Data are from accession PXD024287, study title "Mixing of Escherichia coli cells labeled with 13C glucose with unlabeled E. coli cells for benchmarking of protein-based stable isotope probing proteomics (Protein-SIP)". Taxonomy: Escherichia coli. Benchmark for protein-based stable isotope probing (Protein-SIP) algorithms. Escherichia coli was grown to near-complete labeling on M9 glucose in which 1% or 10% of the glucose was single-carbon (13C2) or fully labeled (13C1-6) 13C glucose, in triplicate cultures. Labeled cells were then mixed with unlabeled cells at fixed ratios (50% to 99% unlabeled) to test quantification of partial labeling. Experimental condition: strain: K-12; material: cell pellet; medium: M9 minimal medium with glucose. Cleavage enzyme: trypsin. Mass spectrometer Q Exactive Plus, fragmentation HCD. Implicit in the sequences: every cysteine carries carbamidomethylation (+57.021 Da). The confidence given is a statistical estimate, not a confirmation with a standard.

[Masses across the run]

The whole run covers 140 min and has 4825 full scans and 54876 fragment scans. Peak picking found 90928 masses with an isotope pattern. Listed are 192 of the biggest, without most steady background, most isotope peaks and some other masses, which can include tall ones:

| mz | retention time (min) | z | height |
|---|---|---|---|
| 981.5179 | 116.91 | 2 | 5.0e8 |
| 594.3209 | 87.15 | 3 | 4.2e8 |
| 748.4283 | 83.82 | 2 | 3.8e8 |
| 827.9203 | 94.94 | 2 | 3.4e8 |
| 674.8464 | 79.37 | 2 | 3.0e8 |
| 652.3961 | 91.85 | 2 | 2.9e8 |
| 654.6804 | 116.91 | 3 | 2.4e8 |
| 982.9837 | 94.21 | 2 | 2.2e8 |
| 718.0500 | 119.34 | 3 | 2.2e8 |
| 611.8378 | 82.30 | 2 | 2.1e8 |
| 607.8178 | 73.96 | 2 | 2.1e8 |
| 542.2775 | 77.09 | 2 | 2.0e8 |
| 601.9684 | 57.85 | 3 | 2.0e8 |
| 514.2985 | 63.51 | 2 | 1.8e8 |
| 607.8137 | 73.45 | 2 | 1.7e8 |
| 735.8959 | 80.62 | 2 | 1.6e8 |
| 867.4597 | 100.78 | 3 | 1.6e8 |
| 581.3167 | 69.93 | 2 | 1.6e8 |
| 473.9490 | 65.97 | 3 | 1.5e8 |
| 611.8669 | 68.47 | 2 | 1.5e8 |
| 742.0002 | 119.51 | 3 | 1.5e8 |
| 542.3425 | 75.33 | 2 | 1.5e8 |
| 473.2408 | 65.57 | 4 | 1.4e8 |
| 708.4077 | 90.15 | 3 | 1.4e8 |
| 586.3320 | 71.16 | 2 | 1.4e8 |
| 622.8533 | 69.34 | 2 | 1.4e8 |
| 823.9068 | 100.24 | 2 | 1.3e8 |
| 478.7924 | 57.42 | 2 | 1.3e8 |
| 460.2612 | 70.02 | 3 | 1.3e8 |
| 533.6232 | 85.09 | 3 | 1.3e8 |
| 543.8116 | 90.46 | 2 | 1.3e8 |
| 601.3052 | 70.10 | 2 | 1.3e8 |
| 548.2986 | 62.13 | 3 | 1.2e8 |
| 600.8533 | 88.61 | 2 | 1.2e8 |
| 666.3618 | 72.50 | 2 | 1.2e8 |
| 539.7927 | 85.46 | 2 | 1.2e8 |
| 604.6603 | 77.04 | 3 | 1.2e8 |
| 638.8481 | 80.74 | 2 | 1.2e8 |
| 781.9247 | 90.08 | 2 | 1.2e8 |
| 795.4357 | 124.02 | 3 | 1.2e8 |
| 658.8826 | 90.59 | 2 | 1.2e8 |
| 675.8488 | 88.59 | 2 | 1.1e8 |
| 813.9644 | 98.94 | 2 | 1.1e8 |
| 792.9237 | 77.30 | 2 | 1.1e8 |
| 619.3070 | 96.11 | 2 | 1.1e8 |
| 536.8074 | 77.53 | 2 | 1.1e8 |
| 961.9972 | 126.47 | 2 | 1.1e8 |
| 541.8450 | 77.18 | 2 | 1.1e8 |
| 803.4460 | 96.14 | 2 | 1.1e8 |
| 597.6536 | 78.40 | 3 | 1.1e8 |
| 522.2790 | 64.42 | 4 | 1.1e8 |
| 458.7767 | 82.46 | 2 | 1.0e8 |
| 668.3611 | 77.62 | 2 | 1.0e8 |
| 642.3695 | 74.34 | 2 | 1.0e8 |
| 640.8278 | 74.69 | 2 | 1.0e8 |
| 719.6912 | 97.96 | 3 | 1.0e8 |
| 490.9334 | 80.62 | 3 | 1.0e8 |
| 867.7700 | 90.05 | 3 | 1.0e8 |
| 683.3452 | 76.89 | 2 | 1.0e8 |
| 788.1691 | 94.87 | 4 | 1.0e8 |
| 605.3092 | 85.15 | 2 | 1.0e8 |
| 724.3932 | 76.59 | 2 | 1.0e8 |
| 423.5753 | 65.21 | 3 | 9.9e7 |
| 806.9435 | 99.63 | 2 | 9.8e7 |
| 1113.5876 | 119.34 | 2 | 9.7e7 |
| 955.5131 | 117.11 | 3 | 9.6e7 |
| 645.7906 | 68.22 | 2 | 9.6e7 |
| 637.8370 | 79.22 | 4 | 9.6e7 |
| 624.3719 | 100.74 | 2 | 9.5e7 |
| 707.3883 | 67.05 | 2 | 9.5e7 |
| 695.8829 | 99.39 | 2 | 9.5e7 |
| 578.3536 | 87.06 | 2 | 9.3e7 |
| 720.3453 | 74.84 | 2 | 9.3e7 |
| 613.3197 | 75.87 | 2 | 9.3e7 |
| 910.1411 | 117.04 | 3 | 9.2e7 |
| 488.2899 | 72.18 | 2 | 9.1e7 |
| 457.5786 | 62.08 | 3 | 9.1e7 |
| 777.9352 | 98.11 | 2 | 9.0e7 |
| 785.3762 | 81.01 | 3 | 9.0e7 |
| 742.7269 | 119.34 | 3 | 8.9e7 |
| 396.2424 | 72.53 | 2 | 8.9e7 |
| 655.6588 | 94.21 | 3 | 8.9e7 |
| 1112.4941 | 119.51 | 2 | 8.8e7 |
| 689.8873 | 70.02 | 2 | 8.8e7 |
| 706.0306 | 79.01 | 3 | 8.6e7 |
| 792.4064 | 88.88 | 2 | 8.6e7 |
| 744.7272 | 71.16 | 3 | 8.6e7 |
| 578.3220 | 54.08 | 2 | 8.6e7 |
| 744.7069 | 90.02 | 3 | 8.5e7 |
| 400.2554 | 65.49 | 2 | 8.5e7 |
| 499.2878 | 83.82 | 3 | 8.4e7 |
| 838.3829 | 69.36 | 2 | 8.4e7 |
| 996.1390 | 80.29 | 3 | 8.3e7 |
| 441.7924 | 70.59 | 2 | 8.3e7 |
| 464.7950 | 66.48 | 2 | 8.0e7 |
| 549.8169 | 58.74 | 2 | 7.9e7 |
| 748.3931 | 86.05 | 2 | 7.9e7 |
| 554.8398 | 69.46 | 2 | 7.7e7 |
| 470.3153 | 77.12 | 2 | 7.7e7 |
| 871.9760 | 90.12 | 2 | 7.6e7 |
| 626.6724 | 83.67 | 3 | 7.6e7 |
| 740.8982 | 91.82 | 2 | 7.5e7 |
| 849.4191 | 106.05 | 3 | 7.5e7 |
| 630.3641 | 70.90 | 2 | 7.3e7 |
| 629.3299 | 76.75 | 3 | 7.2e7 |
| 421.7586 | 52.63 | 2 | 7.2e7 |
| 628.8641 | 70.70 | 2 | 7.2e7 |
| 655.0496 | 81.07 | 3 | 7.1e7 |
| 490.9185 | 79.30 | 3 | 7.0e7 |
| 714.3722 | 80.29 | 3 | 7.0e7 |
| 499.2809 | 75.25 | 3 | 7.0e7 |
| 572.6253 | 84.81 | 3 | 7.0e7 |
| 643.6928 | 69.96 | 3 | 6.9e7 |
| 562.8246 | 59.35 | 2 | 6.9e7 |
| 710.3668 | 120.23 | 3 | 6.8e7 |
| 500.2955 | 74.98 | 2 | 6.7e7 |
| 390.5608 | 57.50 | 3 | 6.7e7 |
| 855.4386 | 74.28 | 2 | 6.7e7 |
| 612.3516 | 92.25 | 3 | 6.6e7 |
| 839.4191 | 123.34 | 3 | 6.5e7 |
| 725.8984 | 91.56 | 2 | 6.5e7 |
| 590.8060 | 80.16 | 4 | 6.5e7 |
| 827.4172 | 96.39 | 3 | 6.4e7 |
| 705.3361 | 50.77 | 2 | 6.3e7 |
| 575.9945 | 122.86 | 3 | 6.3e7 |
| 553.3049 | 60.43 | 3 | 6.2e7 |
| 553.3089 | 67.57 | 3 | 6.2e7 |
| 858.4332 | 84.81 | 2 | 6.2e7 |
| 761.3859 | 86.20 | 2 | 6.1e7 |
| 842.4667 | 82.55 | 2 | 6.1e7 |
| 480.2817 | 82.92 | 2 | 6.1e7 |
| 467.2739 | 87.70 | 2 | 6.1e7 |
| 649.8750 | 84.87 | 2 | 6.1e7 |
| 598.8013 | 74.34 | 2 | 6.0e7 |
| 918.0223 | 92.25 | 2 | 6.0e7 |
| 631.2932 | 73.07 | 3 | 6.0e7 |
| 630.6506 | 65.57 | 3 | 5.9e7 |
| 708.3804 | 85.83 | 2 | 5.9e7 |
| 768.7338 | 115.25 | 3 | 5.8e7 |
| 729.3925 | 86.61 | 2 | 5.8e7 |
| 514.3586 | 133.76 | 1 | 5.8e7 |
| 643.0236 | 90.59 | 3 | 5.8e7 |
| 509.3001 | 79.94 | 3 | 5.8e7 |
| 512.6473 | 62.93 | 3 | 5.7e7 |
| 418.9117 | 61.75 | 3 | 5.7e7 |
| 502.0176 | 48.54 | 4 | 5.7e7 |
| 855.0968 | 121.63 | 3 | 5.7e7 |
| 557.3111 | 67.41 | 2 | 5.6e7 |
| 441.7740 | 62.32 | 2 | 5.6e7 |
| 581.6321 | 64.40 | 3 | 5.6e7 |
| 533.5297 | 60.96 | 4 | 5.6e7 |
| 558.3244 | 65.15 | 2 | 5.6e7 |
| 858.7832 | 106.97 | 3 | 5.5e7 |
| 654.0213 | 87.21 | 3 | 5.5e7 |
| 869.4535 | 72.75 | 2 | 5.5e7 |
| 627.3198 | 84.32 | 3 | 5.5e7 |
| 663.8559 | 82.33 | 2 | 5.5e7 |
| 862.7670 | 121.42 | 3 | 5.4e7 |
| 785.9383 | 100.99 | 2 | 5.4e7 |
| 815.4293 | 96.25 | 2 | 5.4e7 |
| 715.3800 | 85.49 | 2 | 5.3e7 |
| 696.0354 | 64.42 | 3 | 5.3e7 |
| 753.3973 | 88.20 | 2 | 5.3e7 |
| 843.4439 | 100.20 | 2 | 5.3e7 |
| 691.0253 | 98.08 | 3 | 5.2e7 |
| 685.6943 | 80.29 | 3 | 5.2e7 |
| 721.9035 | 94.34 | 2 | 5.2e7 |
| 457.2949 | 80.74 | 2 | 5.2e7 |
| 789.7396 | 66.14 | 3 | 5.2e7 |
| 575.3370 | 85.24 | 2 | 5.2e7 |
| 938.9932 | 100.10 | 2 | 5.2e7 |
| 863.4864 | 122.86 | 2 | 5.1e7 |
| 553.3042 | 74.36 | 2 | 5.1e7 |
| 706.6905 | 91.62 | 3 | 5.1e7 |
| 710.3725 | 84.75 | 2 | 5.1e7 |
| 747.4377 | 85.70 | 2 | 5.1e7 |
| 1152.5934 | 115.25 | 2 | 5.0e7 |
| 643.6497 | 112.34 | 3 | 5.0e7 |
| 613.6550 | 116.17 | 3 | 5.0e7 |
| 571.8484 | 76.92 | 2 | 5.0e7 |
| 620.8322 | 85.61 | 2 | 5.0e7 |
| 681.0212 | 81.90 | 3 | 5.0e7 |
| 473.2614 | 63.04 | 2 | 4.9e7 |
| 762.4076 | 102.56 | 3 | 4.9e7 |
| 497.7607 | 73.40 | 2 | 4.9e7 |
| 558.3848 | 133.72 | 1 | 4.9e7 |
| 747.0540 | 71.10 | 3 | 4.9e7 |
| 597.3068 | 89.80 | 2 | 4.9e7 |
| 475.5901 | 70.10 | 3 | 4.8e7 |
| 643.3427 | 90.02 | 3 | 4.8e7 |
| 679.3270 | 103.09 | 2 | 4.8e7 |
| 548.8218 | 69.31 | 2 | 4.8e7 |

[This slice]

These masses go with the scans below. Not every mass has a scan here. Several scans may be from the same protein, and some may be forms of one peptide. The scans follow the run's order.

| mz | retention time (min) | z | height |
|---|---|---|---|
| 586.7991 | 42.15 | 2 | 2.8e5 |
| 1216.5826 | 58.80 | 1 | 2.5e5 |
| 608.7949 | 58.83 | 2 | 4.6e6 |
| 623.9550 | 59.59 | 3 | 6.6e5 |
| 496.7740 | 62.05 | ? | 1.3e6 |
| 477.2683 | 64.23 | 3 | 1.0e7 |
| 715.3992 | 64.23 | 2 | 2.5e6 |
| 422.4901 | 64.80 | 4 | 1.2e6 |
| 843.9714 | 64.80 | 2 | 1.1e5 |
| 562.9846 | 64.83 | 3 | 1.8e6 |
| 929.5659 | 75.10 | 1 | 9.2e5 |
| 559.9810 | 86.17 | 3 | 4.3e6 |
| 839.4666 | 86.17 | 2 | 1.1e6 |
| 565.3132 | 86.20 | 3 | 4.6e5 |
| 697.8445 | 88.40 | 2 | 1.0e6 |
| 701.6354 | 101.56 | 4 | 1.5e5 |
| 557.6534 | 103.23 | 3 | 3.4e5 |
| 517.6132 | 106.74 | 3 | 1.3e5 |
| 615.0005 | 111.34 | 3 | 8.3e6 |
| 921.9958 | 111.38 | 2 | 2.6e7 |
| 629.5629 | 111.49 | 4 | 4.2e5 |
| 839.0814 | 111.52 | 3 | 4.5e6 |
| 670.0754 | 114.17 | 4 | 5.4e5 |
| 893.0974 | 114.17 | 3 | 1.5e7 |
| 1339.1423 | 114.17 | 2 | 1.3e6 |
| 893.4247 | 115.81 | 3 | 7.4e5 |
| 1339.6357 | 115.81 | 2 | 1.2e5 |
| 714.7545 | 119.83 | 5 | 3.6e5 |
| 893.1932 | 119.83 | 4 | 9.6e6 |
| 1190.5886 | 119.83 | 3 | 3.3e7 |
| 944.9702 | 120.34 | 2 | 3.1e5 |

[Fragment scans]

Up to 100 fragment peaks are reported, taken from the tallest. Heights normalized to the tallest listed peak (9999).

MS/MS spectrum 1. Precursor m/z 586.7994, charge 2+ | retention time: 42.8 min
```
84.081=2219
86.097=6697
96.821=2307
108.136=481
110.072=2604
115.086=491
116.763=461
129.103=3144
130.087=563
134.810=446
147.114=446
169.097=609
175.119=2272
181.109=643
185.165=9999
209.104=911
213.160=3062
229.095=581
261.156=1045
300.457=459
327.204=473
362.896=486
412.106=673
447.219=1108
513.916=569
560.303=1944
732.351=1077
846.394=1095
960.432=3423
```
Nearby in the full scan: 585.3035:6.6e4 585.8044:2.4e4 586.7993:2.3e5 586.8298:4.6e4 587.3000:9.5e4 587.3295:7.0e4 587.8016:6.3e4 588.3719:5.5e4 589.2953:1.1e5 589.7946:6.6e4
Fragment annotation: {"84.081": "K-NH3 immonium", "86.097": "L/I immonium", "129.103": "y1-H2O", "130.087": "y1-NH3", "147.114": "y1", "185.165": "a2", "213.160": "b2", "229.095": "int NN", "261.156": "y2", "327.204": "b3", "447.219": "y4", "560.303": "y5", "732.351": "y7", "846.394": "y8", "960.432": "y9"}
ID: VLNNGDLGENK
Match confidence: confident

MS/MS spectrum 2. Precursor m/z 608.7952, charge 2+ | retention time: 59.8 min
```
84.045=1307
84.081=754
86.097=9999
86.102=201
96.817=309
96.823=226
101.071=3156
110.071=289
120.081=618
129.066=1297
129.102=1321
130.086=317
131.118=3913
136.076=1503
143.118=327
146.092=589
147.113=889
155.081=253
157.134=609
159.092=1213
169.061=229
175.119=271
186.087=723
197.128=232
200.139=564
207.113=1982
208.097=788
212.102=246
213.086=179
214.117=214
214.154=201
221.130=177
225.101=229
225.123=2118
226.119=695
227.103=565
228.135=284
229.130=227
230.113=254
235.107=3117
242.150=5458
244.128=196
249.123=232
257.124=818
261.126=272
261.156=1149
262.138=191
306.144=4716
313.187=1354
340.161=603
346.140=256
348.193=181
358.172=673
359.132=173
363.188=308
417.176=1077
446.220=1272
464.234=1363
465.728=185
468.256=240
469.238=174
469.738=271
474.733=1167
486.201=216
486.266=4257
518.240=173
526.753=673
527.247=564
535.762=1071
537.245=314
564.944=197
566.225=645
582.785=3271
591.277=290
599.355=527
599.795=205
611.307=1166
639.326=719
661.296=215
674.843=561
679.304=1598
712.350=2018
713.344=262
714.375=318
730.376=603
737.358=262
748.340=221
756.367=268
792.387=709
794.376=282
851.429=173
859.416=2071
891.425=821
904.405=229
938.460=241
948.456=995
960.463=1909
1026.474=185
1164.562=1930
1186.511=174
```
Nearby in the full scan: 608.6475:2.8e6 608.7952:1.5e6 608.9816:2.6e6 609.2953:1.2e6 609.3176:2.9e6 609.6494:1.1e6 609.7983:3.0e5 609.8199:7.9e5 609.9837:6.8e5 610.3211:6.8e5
Fragment annotation: {"84.045": "Q-NH3 immonium", "84.081": "K-NH3 immonium", "101.071": "a2", "120.081": "F immonium", "129.066": "b2", "129.102": "y1-H2O", "130.086": "y1-NH3", "147.113": "y1", "229.130": "a3", "244.128": "y2-H2O", "257.124": "b3", "262.138": "y2", "340.161": "b4-H2O", "358.172": "b4", "363.188": "y3", "446.220": "y4-H2O", "464.234": "y4", "535.762": "y9-H2O^2", "599.795": "prec-H2O^2", "611.307": "y5", "712.350": "y6", "859.416": "y7", "960.463": "y8"}
ID: AGQTFTFTTDK
Match confidence: confident

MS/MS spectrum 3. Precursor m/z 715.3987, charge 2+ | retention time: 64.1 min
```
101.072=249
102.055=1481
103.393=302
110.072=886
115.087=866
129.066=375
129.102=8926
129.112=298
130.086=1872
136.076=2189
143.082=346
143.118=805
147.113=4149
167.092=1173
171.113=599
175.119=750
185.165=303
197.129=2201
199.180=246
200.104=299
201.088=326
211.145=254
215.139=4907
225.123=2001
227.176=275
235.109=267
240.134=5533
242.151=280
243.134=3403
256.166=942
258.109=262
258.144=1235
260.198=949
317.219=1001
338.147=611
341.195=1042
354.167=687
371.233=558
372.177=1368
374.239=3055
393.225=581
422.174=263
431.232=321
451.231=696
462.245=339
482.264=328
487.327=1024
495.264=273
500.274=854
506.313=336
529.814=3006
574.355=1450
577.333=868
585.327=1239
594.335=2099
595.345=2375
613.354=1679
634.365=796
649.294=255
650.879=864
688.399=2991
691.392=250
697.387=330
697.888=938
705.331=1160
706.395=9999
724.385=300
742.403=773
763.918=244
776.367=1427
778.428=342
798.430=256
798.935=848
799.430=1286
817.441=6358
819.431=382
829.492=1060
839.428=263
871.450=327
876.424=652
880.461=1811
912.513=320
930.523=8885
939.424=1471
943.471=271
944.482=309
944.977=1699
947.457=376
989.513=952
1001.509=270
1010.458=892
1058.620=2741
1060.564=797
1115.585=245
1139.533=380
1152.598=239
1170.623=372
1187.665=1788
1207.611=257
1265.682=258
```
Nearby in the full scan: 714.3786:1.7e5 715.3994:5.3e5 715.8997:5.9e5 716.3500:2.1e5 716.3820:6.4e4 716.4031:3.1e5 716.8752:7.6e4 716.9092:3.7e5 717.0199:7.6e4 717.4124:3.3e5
Fragment annotation: {"102.055": "a1", "129.102": "y1-H2O", "130.086": "y1-NH3", "143.118": "int LG-CO", "147.113": "y1", "171.113": "int LG", "215.139": "a2", "225.123": "b2-H2O", "240.134": "int EK-H2O", "243.134": "b2", "258.144": "int EK", "260.198": "y2", "317.219": "y3", "354.167": "b3-H2O", "372.177": "b3", "374.239": "y4", "482.264": "b4-H2O", "487.327": "y5", "500.274": "b4", "529.814": "y10^2", "574.355": "y6", "585.327": "y11-H2O^2", "594.335": "y11^2", "595.345": "b5-H2O", "613.354": "b5", "650.879": "y12^2", "688.399": "y7", "706.395": "prec-H2O^2", "724.385": "b6-H2O", "742.403": "b6", "799.430": "y8-H2O", "817.441": "y8", "912.513": "y9-H2O", "930.523": "y9", "943.471": "b8", "944.482": "b8 M+1", "1058.620": "y10", "1152.598": "b11-H2O", "1187.665": "y11", "1265.682": "b12-H2O"}
ID: ELEKLENSLGGIK
Match confidence: confident
Likely co-fragmented peptide: HVGVLQGSTQEAYANETWR (3+), giving y1 175.119, b4 393.225, y3 462.245, b6 634.365, b7 691.392, y5 705.331, y6 776.367, b12 1207.611

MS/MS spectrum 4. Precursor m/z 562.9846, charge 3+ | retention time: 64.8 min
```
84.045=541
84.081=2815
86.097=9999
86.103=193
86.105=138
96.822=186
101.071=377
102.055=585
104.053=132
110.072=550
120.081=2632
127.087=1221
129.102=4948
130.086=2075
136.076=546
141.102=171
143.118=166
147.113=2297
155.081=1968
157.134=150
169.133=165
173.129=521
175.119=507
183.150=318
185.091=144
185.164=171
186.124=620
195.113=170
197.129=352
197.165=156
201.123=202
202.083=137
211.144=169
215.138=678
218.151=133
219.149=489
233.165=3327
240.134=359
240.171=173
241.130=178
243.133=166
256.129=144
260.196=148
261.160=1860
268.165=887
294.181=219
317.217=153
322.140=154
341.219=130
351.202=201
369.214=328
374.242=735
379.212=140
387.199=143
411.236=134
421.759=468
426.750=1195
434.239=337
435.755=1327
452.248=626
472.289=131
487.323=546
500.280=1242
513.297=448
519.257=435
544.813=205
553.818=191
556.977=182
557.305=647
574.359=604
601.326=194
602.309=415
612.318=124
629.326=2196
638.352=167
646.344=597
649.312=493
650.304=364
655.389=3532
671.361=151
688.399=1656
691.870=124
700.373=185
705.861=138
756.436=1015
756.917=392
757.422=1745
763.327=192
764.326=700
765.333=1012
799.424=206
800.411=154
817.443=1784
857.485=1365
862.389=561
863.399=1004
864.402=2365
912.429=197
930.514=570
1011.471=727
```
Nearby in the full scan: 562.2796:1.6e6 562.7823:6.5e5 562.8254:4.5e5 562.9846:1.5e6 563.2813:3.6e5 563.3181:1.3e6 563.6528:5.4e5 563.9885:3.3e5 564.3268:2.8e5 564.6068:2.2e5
Relative to scan 3, this peptide measures about 257.15 Da heavier. Recurring here: that scan's y2, y3, y4, y5, y6, y7, y8 and y9. Shifted by that mass: scan 3's b2 to 500.280 (b4 here), b3 to 629.326 (b5 here), b4 to 757.422 (b6 here).
Fragment annotation: {"84.045": "E-H2O immonium", "84.081": "K-NH3 immonium", "86.097": "L/I immonium", "102.055": "E immonium", "129.102": "y1-H2O", "130.086": "y1-NH3", "147.113": "y1", "241.130": "b2-NH3", "260.196": "y2", "317.217": "y3", "341.219": "int LGGI", "374.242": "y4", "379.212": "b6^2", "387.199": "b3", "426.750": "b7-H2O^2", "435.755": "b7^2", "472.289": "a4", "487.323": "y5", "500.280": "b4", "556.977": "prec-H2O^3", "557.305": "b9^2", "574.359": "y6", "601.326": "a5", "629.326": "b5", "671.361": "y7-NH3", "688.399": "y7", "705.861": "b13-NH3^2", "757.422": "b6", "799.424": "y8-H2O", "800.411": "y8-NH3", "817.443": "y8", "930.514": "y9"}
ID: TRELEKLENSLGGIK
Match confidence: confident

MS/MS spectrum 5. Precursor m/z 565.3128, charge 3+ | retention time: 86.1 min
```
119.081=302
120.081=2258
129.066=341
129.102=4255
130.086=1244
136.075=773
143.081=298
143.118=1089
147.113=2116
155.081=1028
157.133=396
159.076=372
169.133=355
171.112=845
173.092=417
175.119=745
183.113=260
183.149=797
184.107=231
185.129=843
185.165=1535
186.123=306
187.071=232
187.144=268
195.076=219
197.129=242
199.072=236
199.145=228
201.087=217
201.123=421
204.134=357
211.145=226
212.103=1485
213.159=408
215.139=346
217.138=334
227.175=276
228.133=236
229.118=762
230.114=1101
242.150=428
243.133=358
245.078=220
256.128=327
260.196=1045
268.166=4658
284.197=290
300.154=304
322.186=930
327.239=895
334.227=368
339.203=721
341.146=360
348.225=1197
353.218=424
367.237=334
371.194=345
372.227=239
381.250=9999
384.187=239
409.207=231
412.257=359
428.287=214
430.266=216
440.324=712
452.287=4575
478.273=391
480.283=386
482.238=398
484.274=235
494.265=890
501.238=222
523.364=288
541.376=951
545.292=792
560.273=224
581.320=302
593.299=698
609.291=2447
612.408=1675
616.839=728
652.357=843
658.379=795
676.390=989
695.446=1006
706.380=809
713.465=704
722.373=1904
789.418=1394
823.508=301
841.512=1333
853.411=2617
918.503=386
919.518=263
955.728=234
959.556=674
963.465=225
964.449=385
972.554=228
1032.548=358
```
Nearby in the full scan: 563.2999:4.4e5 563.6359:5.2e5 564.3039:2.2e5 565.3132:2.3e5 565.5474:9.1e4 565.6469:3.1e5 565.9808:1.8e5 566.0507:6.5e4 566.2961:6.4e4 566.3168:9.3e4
Fragment annotation: {"129.102": "y1-H2O", "130.086": "y1-NH3", "147.113": "y1", "211.145": "b2-NH3", "260.196": "y2", "327.239": "b3", "348.225": "b7-H2O^2", "412.257": "b8-H2O^2", "430.266": "y4-CH4SO", "440.324": "b4", "478.273": "b9-NH3^2", "482.238": "y8-H2O^2", "494.265": "y4", "523.364": "b5-H2O", "541.376": "b5", "545.292": "y5-CH4SO", "609.291": "y5", "612.408": "b6", "658.379": "y6-CH4SO", "695.446": "b7-H2O", "722.373": "y6", "789.418": "y7-CH4SO", "823.508": "b8-H2O", "841.512": "b8", "853.411": "y7", "963.465": "y8-H2O", "964.449": "y8-NH3", "972.554": "b9"}
ID: KVVITATQMLDSM[Oxidation]IK
Match confidence: confident

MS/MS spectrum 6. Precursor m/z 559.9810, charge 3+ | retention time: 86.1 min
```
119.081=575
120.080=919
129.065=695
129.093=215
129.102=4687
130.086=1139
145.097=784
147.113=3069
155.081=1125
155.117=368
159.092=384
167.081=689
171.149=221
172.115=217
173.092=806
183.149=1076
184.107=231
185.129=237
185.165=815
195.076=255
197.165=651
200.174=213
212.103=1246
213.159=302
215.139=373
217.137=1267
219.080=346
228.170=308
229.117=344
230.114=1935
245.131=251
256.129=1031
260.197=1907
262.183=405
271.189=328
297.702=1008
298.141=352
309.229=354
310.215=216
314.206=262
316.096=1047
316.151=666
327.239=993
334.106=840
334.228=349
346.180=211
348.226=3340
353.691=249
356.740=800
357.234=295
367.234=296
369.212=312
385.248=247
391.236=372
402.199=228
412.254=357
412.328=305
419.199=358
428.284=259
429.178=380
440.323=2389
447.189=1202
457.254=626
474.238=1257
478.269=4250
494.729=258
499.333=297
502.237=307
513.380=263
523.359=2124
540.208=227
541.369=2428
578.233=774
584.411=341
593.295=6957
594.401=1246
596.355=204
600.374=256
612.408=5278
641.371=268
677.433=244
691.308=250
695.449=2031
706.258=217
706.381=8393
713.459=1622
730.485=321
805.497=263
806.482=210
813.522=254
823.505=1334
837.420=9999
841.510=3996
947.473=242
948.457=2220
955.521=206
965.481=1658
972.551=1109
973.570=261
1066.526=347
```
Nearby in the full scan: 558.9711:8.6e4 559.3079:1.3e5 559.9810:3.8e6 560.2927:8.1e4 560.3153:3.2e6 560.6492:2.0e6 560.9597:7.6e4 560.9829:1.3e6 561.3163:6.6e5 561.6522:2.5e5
Relative to scan 5, the neutral mass is about 16.00 Da lighter. The peaks in common include that scan's b3, b4, b5, b6, b8, b9, y1 and y2. Moved by the same mass: that scan's y4 to 478.269, y5 to 593.295, y6 to 706.381, y7 to 837.420.
Fragment annotation: {"129.102": "y1-H2O", "130.086": "y1-NH3", "145.097": "int TA-CO", "147.113": "y1", "155.081": "int TA-H2O", "155.117": "b3-H2O^2", "173.092": "int TA", "185.165": "int VI-CO", "200.174": "a2", "212.103": "int TQ-H2O", "213.159": "int VI", "215.139": "int IT", "217.137": "int ML-CO", "219.080": "int SM", "228.170": "b2", "229.117": "int LD", "230.114": "int TQ", "245.131": "int ML", "260.197": "y2", "262.183": "b5-H2O^2", "271.189": "b5^2", "297.702": "b6-H2O^2", "298.141": "int LDS-H2O", "309.229": "b3-H2O", "310.215": "b3-NH3", "314.206": "int VIT", "316.096": "int DSM-H2O", "316.151": "int LDS", "327.239": "b3", "334.106": "int DSM", "348.226": "b7-H2O^2", "353.691": "y6^2", "357.234": "b7^2", "391.236": "y3", "402.199": "int TATQ", "412.254": "b8-H2O^2", "412.328": "a4", "440.323": "b4", "447.189": "int MLDS", "474.238": "y8-H2O^2", "478.269": "y4", "523.359": "b5-H2O", "541.369": "b5", "584.411": "a6", "593.295": "y5", "594.401": "b6-H2O", "612.408": "b6", "695.449": "b7-H2O", "706.381": "y6", "713.459": "b7", "813.522": "a8", "823.505": "b8-H2O", "837.420": "y7", "841.510": "b8", "947.473": "y8-H2O", "948.457": "y8-NH3", "955.521": "b9-NH3", "965.481": "y8", "972.551": "b9", "1066.526": "y9"}
ID: KVVITATQMLDSMIK
Match confidence: confident

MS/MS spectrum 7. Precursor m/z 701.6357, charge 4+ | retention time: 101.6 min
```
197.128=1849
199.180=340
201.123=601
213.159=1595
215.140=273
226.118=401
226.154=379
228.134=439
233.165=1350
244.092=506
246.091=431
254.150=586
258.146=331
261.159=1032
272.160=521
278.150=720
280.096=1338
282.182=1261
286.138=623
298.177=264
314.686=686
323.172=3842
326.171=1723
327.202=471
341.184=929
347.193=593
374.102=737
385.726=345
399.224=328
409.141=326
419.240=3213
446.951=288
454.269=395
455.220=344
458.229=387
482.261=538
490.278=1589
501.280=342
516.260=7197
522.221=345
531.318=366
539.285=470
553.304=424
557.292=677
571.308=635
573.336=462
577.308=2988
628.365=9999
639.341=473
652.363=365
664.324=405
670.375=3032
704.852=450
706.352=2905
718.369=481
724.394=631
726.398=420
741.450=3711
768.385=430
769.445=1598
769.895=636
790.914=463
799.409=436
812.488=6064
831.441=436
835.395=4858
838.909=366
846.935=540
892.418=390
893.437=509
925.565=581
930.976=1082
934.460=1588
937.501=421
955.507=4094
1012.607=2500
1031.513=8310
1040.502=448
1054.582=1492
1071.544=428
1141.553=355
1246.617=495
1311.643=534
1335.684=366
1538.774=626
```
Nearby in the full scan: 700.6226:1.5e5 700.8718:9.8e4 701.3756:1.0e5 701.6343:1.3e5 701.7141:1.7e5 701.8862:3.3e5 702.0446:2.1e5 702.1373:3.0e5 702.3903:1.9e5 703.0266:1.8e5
Fragment annotation: {"213.159": "b2", "254.150": "int PGV", "258.146": "y2-H2O", "272.160": "int SIA", "282.182": "int ALP", "286.138": "int GDL", "314.686": "y6^2", "327.202": "b3", "341.184": "int PGVS", "347.193": "y3", "454.269": "int PGVSI", "482.261": "int PALAE", "531.318": "y5", "628.365": "y6", "741.450": "y7", "769.895": "b15^2", "812.488": "y8", "846.935": "b17^2", "925.565": "y9", "930.976": "b19-H2O^2", "1012.607": "y10", "1311.643": "b13", "1538.774": "b15"}
ID: VLNN[Deamidated]GDLGENKGVNLPGVSIALPALAEK
Match confidence: leaning
Other candidates: VLNNGDLGEN[Deamidated]KGVNLPGVSIALPALAEK, doubtful

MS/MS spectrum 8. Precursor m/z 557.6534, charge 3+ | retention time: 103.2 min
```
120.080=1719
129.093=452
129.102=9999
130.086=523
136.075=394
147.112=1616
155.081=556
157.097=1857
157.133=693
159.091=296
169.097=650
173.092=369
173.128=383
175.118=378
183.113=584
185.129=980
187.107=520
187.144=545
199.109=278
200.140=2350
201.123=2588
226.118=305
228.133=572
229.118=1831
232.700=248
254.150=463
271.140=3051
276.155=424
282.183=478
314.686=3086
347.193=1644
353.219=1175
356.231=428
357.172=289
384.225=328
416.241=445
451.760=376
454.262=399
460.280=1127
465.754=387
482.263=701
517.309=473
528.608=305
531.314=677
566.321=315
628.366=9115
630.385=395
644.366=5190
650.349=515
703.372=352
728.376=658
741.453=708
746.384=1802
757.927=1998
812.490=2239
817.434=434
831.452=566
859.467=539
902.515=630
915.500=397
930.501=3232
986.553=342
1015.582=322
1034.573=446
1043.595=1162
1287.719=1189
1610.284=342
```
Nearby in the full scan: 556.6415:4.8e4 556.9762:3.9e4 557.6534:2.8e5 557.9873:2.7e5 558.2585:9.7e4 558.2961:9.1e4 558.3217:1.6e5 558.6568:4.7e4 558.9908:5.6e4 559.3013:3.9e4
Fragment annotation: no assignments
ID: unassigned

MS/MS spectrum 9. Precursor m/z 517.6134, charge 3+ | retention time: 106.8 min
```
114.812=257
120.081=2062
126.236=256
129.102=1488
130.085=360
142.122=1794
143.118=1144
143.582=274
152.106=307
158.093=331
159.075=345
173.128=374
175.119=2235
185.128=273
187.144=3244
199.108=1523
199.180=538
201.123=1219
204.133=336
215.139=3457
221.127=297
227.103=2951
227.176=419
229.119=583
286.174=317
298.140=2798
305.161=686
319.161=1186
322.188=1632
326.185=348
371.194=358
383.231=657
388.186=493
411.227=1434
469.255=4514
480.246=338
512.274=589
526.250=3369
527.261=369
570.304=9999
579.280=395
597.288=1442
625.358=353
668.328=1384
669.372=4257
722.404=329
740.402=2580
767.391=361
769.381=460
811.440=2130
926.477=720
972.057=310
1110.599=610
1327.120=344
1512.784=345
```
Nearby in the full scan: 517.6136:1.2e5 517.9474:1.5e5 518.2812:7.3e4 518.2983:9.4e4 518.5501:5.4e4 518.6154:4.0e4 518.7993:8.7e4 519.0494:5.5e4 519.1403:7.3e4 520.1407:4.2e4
Fragment annotation: {"120.081": "F immonium", "158.093": "y1-NH3", "173.128": "int VT-CO", "175.119": "y1", "185.128": "int AL", "187.144": "a2", "199.108": "int TP", "201.123": "int VT", "215.139": "b2", "227.103": "int PE", "229.119": "int LD", "298.140": "int PEA", "305.161": "y2-NH3", "322.188": "y2", "326.185": "y5-H2O^2", "371.194": "int ALDA", "411.227": "int PEAL", "469.255": "y3", "512.274": "b5", "526.250": "int PEALD", "570.304": "y4", "597.288": "int PEALDA", "625.358": "b6", "669.372": "y5", "722.404": "y6-H2O", "740.402": "y6", "811.440": "y7", "926.477": "y8", "1110.599": "y10"}
ID: ITPEALDAAVTFFR
Match confidence: confident

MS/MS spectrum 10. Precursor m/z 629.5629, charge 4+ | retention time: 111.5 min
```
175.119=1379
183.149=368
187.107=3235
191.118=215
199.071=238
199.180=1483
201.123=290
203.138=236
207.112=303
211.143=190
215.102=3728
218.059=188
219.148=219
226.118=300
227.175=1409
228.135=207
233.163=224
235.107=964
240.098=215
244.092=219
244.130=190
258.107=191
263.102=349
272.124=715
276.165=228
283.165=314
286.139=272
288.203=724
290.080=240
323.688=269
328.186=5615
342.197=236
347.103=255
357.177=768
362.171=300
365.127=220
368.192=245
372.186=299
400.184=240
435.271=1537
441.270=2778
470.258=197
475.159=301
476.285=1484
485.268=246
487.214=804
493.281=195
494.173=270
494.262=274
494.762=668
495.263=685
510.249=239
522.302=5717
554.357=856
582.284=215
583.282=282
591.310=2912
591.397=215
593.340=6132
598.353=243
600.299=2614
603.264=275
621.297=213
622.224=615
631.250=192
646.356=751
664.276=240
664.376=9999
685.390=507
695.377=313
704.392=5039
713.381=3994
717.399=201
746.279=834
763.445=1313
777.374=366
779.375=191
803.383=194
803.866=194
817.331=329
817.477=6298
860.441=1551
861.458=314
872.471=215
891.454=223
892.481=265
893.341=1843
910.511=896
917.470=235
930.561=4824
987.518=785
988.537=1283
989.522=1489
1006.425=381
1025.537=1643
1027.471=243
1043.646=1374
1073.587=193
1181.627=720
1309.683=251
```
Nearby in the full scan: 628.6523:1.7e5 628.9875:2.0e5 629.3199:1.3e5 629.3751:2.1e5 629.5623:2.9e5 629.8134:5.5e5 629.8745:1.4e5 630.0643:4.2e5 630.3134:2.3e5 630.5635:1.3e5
Fragment annotation: {"175.119": "y1", "199.180": "int LI-CO", "218.059": "int GC", "226.118": "b2-H2O", "227.175": "int LI", "235.107": "b4-H2O^2", "240.098": "int EQ-H2O", "244.092": "int QD", "244.130": "b2", "258.107": "int EQ", "263.102": "int DF", "272.124": "int GVD", "288.203": "y2", "290.080": "int CE", "323.688": "y6-H2O^2", "347.103": "int GCE", "357.177": "int QDL", "362.171": "int VDF", "365.127": "int FGC", "372.186": "b3", "400.184": "int QGVD", "435.271": "y3", "470.258": "int QDLI", "475.159": "int GCEQ", "485.268": "int KQDL", "487.214": "b4", "522.302": "y4", "582.284": "b5-H2O", "593.340": "y5", "600.299": "b5", "664.376": "y6", "685.390": "a6", "695.377": "b6-H2O", "713.381": "b6", "763.445": "y7", "860.441": "b7", "910.511": "y8", "917.470": "b8", "1025.537": "y9", "1181.627": "y11", "1309.683": "y12"}
ID: DKQDLIFGCEQGVDFVAASFIR
Match confidence: confident
Likely co-fragmented peptide: DVIILLDSITR (2+), giving b2 215.102, y2 276.165, b3 328.186, b4 441.270, y4 476.285, b5 554.357, y5 591.310, y6 704.392, y7 817.477, y8 930.561, y9 1043.646

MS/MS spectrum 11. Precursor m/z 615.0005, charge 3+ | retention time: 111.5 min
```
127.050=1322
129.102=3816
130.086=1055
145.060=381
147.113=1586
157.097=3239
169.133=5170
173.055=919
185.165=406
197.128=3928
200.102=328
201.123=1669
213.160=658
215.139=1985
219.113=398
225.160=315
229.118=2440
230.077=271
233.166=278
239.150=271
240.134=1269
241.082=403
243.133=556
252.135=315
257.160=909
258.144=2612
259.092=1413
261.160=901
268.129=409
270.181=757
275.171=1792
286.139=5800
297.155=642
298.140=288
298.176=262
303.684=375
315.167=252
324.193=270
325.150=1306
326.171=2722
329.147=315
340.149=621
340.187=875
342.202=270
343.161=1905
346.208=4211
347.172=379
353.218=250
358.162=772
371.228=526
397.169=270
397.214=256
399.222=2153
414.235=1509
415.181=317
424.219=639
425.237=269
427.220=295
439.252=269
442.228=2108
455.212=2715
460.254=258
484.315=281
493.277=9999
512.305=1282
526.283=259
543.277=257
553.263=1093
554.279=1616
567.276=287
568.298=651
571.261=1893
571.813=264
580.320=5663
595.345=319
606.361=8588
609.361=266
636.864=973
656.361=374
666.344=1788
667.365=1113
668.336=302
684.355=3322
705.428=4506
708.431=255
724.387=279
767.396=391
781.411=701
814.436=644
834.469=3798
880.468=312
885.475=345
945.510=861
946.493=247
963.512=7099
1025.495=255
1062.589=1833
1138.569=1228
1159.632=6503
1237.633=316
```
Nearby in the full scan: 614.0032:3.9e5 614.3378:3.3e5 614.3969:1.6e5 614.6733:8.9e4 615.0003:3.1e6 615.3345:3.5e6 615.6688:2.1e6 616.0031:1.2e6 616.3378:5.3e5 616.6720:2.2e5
Fragment annotation: {"129.102": "y1-H2O", "130.086": "y1-NH3", "145.060": "a2", "147.113": "y1", "157.097": "int GV", "169.133": "int PV-CO", "173.055": "b2", "185.165": "int VI-CO", "197.128": "int PV", "200.102": "int AQ", "201.123": "int DL-CO", "213.160": "int VI", "215.139": "int EI-CO", "219.113": "int FA", "229.118": "int DL", "233.166": "int IF-CO", "241.082": "int EE-H2O", "243.133": "int EI", "257.160": "y2-H2O", "258.144": "a3", "259.092": "int EE", "261.160": "int IF", "268.129": "b3-H2O", "270.181": "int LGV", "275.171": "y2", "286.139": "b3", "303.684": "y5^2", "315.167": "a4", "324.193": "int VEI-H2O", "325.150": "b4-H2O", "326.171": "int PVE", "340.149": "int VEE-H2O", "340.187": "int EIP", "342.202": "int VEI", "343.161": "b4", "346.208": "y3", "347.172": "int FAQ", "353.218": "y6^2", "358.162": "int VEE", "399.222": "int LGVE", "414.235": "a5", "424.219": "b5-H2O", "439.252": "int VEIP", "442.228": "b5", "455.212": "int PVEE", "460.254": "int IFAQ", "493.277": "y4", "553.263": "b6-H2O", "554.279": "int PVEEV", "571.813": "y10-NH3^2", "580.320": "y10^2", "606.361": "y5", "636.864": "y11^2", "656.361": "a7", "666.344": "b7-H2O", "667.365": "int PVEEVI", "684.355": "b7", "705.428": "y6", "781.411": "b8", "834.469": "y7", "880.468": "b9", "945.510": "y8-H2O", "946.493": "y8-NH3", "963.512": "y8", "1062.589": "y9", "1138.569": "b11", "1159.632": "y10", "1237.633": "b12"}
ID: GDLGVEIPVEEVIFAQK
Match confidence: confident

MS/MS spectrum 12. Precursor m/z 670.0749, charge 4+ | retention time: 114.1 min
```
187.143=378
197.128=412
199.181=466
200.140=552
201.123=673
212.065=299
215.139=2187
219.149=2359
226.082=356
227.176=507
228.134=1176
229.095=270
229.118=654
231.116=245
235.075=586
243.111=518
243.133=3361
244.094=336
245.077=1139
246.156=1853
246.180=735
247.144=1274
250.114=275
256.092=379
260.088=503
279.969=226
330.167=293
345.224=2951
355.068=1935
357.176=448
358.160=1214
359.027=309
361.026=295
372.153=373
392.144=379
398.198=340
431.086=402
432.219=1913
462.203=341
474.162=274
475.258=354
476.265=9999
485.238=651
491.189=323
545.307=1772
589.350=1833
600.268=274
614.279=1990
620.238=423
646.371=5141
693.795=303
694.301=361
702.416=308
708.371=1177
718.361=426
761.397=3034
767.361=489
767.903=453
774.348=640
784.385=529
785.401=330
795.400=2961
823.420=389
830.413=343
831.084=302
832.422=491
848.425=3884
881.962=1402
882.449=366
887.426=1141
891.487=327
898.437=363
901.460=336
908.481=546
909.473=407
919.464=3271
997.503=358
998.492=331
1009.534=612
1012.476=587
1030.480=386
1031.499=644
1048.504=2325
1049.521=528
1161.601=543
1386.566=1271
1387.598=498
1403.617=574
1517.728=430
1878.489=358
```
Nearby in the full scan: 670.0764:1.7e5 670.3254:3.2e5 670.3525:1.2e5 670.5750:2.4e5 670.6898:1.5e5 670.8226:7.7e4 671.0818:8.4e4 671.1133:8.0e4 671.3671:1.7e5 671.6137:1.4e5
Fragment annotation: {"199.181": "int IL-CO", "200.140": "int LN-CO", "215.139": "a2", "226.082": "int EN-H2O", "227.176": "int IL", "228.134": "int LN", "229.095": "int NN", "231.116": "int MV", "243.111": "int NQ", "243.133": "b2", "244.094": "int EN", "245.077": "int DE", "246.156": "y2", "260.088": "int SDG", "345.224": "y3", "357.176": "b3", "358.160": "int DEI", "372.153": "int ENQ", "392.144": "int FDE", "476.265": "y4", "485.238": "b4", "491.189": "int NNFD", "589.350": "y5", "614.279": "b5", "646.371": "y6", "761.397": "y7", "767.361": "b7-NH3", "784.385": "b7", "830.413": "y8-H2O", "848.425": "y8", "898.437": "b8", "901.460": "y9-H2O", "919.464": "y9", "1012.476": "b9", "1048.504": "y10", "1161.601": "y11", "1386.566": "b12-NH3", "1403.617": "b12"}
ID: IENQEGLNNFDEILEASDGIMVAR
Match confidence: confident

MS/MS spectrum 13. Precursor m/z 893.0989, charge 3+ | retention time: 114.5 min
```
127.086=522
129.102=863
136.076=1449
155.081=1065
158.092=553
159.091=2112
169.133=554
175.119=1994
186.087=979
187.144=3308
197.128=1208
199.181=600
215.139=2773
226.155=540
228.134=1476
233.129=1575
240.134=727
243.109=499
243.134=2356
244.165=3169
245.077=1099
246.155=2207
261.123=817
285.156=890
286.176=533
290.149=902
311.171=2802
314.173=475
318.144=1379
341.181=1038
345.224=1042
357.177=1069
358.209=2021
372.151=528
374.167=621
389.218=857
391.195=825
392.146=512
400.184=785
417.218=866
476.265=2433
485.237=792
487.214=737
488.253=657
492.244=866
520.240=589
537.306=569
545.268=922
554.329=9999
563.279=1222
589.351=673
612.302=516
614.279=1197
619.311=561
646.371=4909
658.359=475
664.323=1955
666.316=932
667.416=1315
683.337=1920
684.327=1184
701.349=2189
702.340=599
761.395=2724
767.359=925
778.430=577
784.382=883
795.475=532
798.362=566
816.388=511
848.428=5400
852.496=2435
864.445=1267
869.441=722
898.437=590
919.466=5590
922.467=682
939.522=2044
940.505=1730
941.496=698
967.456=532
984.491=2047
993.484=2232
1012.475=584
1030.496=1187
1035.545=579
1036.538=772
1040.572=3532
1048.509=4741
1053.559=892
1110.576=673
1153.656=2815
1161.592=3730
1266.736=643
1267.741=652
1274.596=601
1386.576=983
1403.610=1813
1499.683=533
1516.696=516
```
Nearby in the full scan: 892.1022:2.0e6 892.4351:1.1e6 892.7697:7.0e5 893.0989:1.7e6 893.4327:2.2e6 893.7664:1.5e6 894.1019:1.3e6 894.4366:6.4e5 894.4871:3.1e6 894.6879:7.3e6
The same neutral mass as scan 12, at another charge and at about the same time. Shared peaks include scan 12's y4, y5, y6, y7, y8, y9, y10 and y11.
Fragment annotation: {"158.092": "y1-NH3", "175.119": "y1", "215.139": "a2", "243.134": "b2", "246.155": "y2", "285.156": "int GLN", "314.173": "int LEA", "345.224": "y3", "357.177": "b3", "372.151": "int ENQ", "392.146": "int FDE", "476.265": "y4", "485.237": "b4", "589.351": "y5", "614.279": "b5", "646.371": "y6", "761.395": "y7", "767.359": "b7-NH3", "784.382": "b7", "848.428": "y8", "919.466": "y9", "1012.475": "b9", "1030.496": "y10-H2O", "1048.509": "y10", "1161.592": "y11", "1386.576": "b12-NH3", "1403.610": "b12", "1516.696": "b13"}
ID: IENQEGLNNFDEILEASDGIMVAR
Match confidence: confident

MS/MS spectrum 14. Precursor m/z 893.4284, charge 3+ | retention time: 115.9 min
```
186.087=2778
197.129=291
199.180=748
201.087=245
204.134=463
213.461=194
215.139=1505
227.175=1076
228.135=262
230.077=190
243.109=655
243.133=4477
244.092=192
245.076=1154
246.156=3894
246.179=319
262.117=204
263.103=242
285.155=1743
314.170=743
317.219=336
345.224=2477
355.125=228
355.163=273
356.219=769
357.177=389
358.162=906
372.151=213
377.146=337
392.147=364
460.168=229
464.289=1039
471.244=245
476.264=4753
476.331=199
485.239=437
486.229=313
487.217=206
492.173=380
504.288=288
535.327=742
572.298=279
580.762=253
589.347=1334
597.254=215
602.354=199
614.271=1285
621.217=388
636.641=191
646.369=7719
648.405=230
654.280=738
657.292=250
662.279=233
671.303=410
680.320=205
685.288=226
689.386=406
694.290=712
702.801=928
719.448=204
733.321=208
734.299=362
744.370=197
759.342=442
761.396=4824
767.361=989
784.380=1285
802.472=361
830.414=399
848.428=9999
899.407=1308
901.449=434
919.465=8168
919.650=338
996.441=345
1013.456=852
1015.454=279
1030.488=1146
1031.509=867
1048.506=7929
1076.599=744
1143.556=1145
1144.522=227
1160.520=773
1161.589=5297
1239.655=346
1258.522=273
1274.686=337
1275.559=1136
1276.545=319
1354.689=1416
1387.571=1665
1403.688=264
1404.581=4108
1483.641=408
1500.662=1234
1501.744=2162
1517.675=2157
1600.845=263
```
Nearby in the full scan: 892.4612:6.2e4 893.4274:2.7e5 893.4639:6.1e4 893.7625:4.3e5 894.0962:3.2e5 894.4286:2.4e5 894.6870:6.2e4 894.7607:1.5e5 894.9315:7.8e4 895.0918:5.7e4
Relative to scan 13, this peptide measures about 0.99 Da heavier. Recurring here: that scan's y4, y5, y6, y7, y8, y9, y10 and y11. Moved by the same mass: that scan's b9 to 1013.456, b12 to 1404.581, b13 to 1517.675.
Fragment annotation: {"199.180": "int IL-CO", "201.087": "int EA", "215.139": "a2", "227.175": "int IL", "230.077": "int N[Deamidated]N", "243.109": "int NQ", "243.133": "b2", "244.092": "int EN", "245.076": "int DE", "246.156": "y2", "262.117": "int NF", "263.103": "int FD", "314.170": "int LEA", "345.224": "y3", "356.219": "int EIL", "357.177": "b3", "358.162": "int DEI", "372.151": "int ENQ", "377.146": "int N[Deamidated]NF", "392.147": "int FDE", "471.244": "int DEIL", "476.264": "y4", "485.239": "b4", "492.173": "int N[Deamidated]NFD", "572.298": "y11-H2O^2", "589.347": "y5", "597.254": "b5-NH3", "614.271": "b5", "646.369": "y6", "671.303": "b6", "744.370": "y7-NH3", "761.396": "y7", "767.361": "b7-NH3", "784.380": "b7", "830.414": "y8-H2O", "848.428": "y8", "899.407": "b8", "901.449": "y9-H2O", "919.465": "y9", "1013.456": "b9", "1030.488": "y10-H2O", "1048.506": "y10", "1160.520": "b10", "1161.589": "y11", "1258.522": "b11-NH3", "1274.686": "y12", "1275.559": "b11", "1387.571": "b12-NH3", "1404.581": "b12", "1500.662": "b13-NH3", "1517.675": "b13"}
ID: IENQEGLN[Deamidated]NFDEILEASDGIMVAR
Match confidence: fairly confident
Other candidates: IENQEGLNN[Deamidated]FDEILEASDGIMVAR, doubtful

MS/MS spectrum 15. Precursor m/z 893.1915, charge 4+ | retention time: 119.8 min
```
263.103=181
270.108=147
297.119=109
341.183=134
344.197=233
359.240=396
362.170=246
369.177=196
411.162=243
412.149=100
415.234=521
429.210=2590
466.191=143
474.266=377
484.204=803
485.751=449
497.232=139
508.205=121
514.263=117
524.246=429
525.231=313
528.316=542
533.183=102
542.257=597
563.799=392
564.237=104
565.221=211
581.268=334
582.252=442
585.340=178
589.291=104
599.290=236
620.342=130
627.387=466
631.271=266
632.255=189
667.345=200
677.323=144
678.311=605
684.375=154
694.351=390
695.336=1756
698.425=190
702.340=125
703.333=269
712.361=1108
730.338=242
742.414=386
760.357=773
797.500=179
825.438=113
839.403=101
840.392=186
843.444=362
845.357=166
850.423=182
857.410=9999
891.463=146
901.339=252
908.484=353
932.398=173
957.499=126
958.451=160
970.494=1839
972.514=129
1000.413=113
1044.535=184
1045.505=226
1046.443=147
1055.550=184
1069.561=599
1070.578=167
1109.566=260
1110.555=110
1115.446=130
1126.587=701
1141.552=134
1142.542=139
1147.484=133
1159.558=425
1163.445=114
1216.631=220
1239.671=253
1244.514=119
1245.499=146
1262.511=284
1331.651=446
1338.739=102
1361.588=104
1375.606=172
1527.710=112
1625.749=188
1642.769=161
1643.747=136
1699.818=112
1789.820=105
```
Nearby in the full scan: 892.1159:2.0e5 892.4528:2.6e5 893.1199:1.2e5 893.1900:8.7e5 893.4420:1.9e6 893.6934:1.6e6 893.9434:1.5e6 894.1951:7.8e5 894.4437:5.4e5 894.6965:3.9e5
Fragment annotation: {"263.103": "int DF", "270.108": "int PDG", "297.119": "b3-H2O", "344.197": "int PVF", "359.240": "y3", "362.170": "int VDF", "369.177": "int PDGV", "411.162": "b4-H2O", "412.149": "b4-NH3", "415.234": "int PVFA", "429.210": "y8^2", "474.266": "y4", "484.204": "int PDGVD", "485.751": "y9^2", "514.263": "a5", "524.246": "b5-H2O", "525.231": "b5-NH3", "528.316": "int PVFAI", "542.257": "b5", "581.268": "b6-H2O", "582.252": "b6-NH3", "589.291": "y5", "627.387": "int PVFAIV", "631.271": "int PDGVDF", "694.351": "b7-H2O", "695.336": "b7-NH3", "703.333": "y6", "712.361": "b7", "760.357": "y7", "839.403": "y8-H2O", "850.423": "y16^2", "857.410": "y8", "891.463": "b9-NH3", "908.484": "b9", "970.494": "y9", "1055.550": "b10", "1069.561": "y10", "1109.566": "b11-NH3", "1126.587": "b11", "1216.631": "y11", "1239.671": "b12", "1331.651": "y12", "1338.739": "b13", "1699.818": "y16"}
ID: EANNLGIPVFAIVDTNSDPDGVDFVIPGNDDAIR
Match confidence: confident

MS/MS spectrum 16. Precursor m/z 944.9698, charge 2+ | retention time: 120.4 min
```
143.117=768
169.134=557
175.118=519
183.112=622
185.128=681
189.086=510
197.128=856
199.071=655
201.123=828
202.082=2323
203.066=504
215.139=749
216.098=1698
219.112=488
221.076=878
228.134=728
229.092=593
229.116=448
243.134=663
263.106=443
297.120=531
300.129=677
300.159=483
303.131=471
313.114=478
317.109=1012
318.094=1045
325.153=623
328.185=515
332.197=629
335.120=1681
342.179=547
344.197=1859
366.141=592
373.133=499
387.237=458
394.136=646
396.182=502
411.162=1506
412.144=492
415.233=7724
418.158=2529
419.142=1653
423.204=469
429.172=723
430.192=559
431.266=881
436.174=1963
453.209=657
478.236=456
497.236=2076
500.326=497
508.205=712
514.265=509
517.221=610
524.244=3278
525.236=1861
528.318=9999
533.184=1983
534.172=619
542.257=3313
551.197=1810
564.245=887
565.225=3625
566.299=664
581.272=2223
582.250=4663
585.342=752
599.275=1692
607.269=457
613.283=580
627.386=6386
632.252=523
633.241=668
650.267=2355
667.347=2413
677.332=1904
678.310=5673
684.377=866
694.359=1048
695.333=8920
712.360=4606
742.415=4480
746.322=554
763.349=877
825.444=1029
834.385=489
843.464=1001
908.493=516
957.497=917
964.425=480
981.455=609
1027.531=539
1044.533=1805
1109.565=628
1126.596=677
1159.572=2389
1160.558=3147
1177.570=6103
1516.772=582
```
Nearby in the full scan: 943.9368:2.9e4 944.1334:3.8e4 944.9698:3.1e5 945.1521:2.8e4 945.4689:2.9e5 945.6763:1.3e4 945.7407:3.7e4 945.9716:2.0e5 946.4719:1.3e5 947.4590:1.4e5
Relative to scan 15, this peptide measures about 1680.81 Da lighter. Shared peaks include that scan's b5, b7, b9 and b11.
Fragment annotation: {"169.134": "int PV-CO", "185.128": "int AI", "197.128": "int PV", "202.082": "int NS", "203.066": "y2-H2O", "216.098": "int TN", "219.112": "int FA", "221.076": "y2", "228.134": "int NL", "229.092": "int NN", "297.120": "b3-H2O", "300.129": "int ANN", "303.131": "int TNS", "317.109": "y3-H2O", "318.094": "y3-NH3", "328.185": "int IVD", "332.197": "int FAI", "335.120": "y3", "342.179": "int NNL", "344.197": "int PVF", "411.162": "b4-H2O", "412.144": "b4-NH3", "415.233": "int PVFA", "418.158": "y4-H2O", "419.142": "y4-NH3", "429.172": "b4", "430.192": "int VDTN", "431.266": "int VFAI", "436.174": "y4", "514.265": "a5", "524.244": "b5-H2O", "525.236": "b5-NH3", "528.318": "int PVFAI", "533.184": "y5-H2O", "534.172": "y5-NH3", "542.257": "b5", "551.197": "y5", "581.272": "b6-H2O", "582.250": "b6-NH3", "599.275": "b6", "627.386": "int PVFAIV", "632.252": "y6-H2O", "633.241": "y6-NH3", "650.267": "y6", "694.359": "b7-H2O", "695.333": "b7-NH3", "712.360": "b7", "746.322": "y7-NH3", "763.349": "y7", "834.385": "y8", "908.493": "b9", "964.425": "y9-NH3", "981.455": "y9", "1109.565": "b11-NH3", "1126.596": "b11", "1159.572": "y11-H2O", "1160.558": "y11-NH3", "1177.570": "y11"}
ID: EANNLGIPVFAIVDTNSD
Match confidence: confident

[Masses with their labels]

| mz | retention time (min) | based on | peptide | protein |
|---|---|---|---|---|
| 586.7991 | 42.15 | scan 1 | VLNNGDLGENK | pykF |
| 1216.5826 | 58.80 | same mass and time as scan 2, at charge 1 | AGQTFTFTTDK | pykF |
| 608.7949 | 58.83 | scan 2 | AGQTFTFTTDK | pykF |
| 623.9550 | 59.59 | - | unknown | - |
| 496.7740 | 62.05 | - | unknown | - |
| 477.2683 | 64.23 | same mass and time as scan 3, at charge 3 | ELEKLENSLGGIK | rpsB |
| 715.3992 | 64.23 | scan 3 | ELEKLENSLGGIK | rpsB |
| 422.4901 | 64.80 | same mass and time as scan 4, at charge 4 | TRELEKLENSLGGIK | rpsB |
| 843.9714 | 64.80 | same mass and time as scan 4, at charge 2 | TRELEKLENSLGGIK | rpsB |
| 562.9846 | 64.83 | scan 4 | TRELEKLENSLGGIK | rpsB |
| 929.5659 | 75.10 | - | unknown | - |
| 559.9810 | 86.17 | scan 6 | KVVITATQMLDSMIK | pykF |
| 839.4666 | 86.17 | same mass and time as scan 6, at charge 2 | KVVITATQMLDSMIK | pykF |
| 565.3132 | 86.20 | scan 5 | KVVITATQMLDSM[Oxidation]IK | pykF |
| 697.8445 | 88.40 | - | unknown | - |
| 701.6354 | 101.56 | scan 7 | VLNN[Deamidated]GDLGENKGVNLPGVSIALPALAEK (uncertain) | pykF, if the peptide is right |
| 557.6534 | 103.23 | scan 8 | unknown | - |
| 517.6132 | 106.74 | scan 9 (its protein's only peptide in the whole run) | ITPEALDAAVTFFR | yjfP (rests on one peptide) |
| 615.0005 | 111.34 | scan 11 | GDLGVEIPVEEVIFAQK | pykF |
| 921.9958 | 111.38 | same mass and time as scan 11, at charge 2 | GDLGVEIPVEEVIFAQK | pykF |
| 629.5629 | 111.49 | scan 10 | DKQDLIFGCEQGVDFVAASFIR | pykF |
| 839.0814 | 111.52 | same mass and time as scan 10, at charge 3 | DKQDLIFGCEQGVDFVAASFIR | pykF |
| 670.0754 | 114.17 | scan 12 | IENQEGLNNFDEILEASDGIMVAR | pykF |
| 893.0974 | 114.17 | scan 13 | IENQEGLNNFDEILEASDGIMVAR | pykF |
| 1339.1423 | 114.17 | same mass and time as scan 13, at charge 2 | IENQEGLNNFDEILEASDGIMVAR | pykF |
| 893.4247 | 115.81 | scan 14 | IENQEGLN[Deamidated]NFDEILEASDGIMVAR (site uncertain) | pykF |
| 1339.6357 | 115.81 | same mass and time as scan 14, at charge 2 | IENQEGLN[Deamidated]NFDEILEASDGIMVAR (site uncertain) | pykF |
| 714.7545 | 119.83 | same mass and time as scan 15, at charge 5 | EANNLGIPVFAIVDTNSDPDGVDFVIPGNDDAIR | rpsB |
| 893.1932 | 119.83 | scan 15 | EANNLGIPVFAIVDTNSDPDGVDFVIPGNDDAIR | rpsB |
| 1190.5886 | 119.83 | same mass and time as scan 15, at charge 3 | EANNLGIPVFAIVDTNSDPDGVDFVIPGNDDAIR | rpsB |
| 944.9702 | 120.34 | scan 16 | EANNLGIPVFAIVDTNSD | rpsB |

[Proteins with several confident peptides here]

- Scans 1, 2, 5, 6, 10, 11, 12, 13 and 14: 6 peptides of Pyruvate kinase I (pykF, P0AD62). These scans cover residues 87-97, 146-156, 174-195, 221-261 and 272-286 of its 470 residues. Scan 7 may belong here too.
- Scans 3, 4, 15 and 16: 4 peptides of Small ribosomal subunit protein uS2 (rpsB, P0A7V2). These scans cover residues 138-152 and 175-208 of its 241 residues.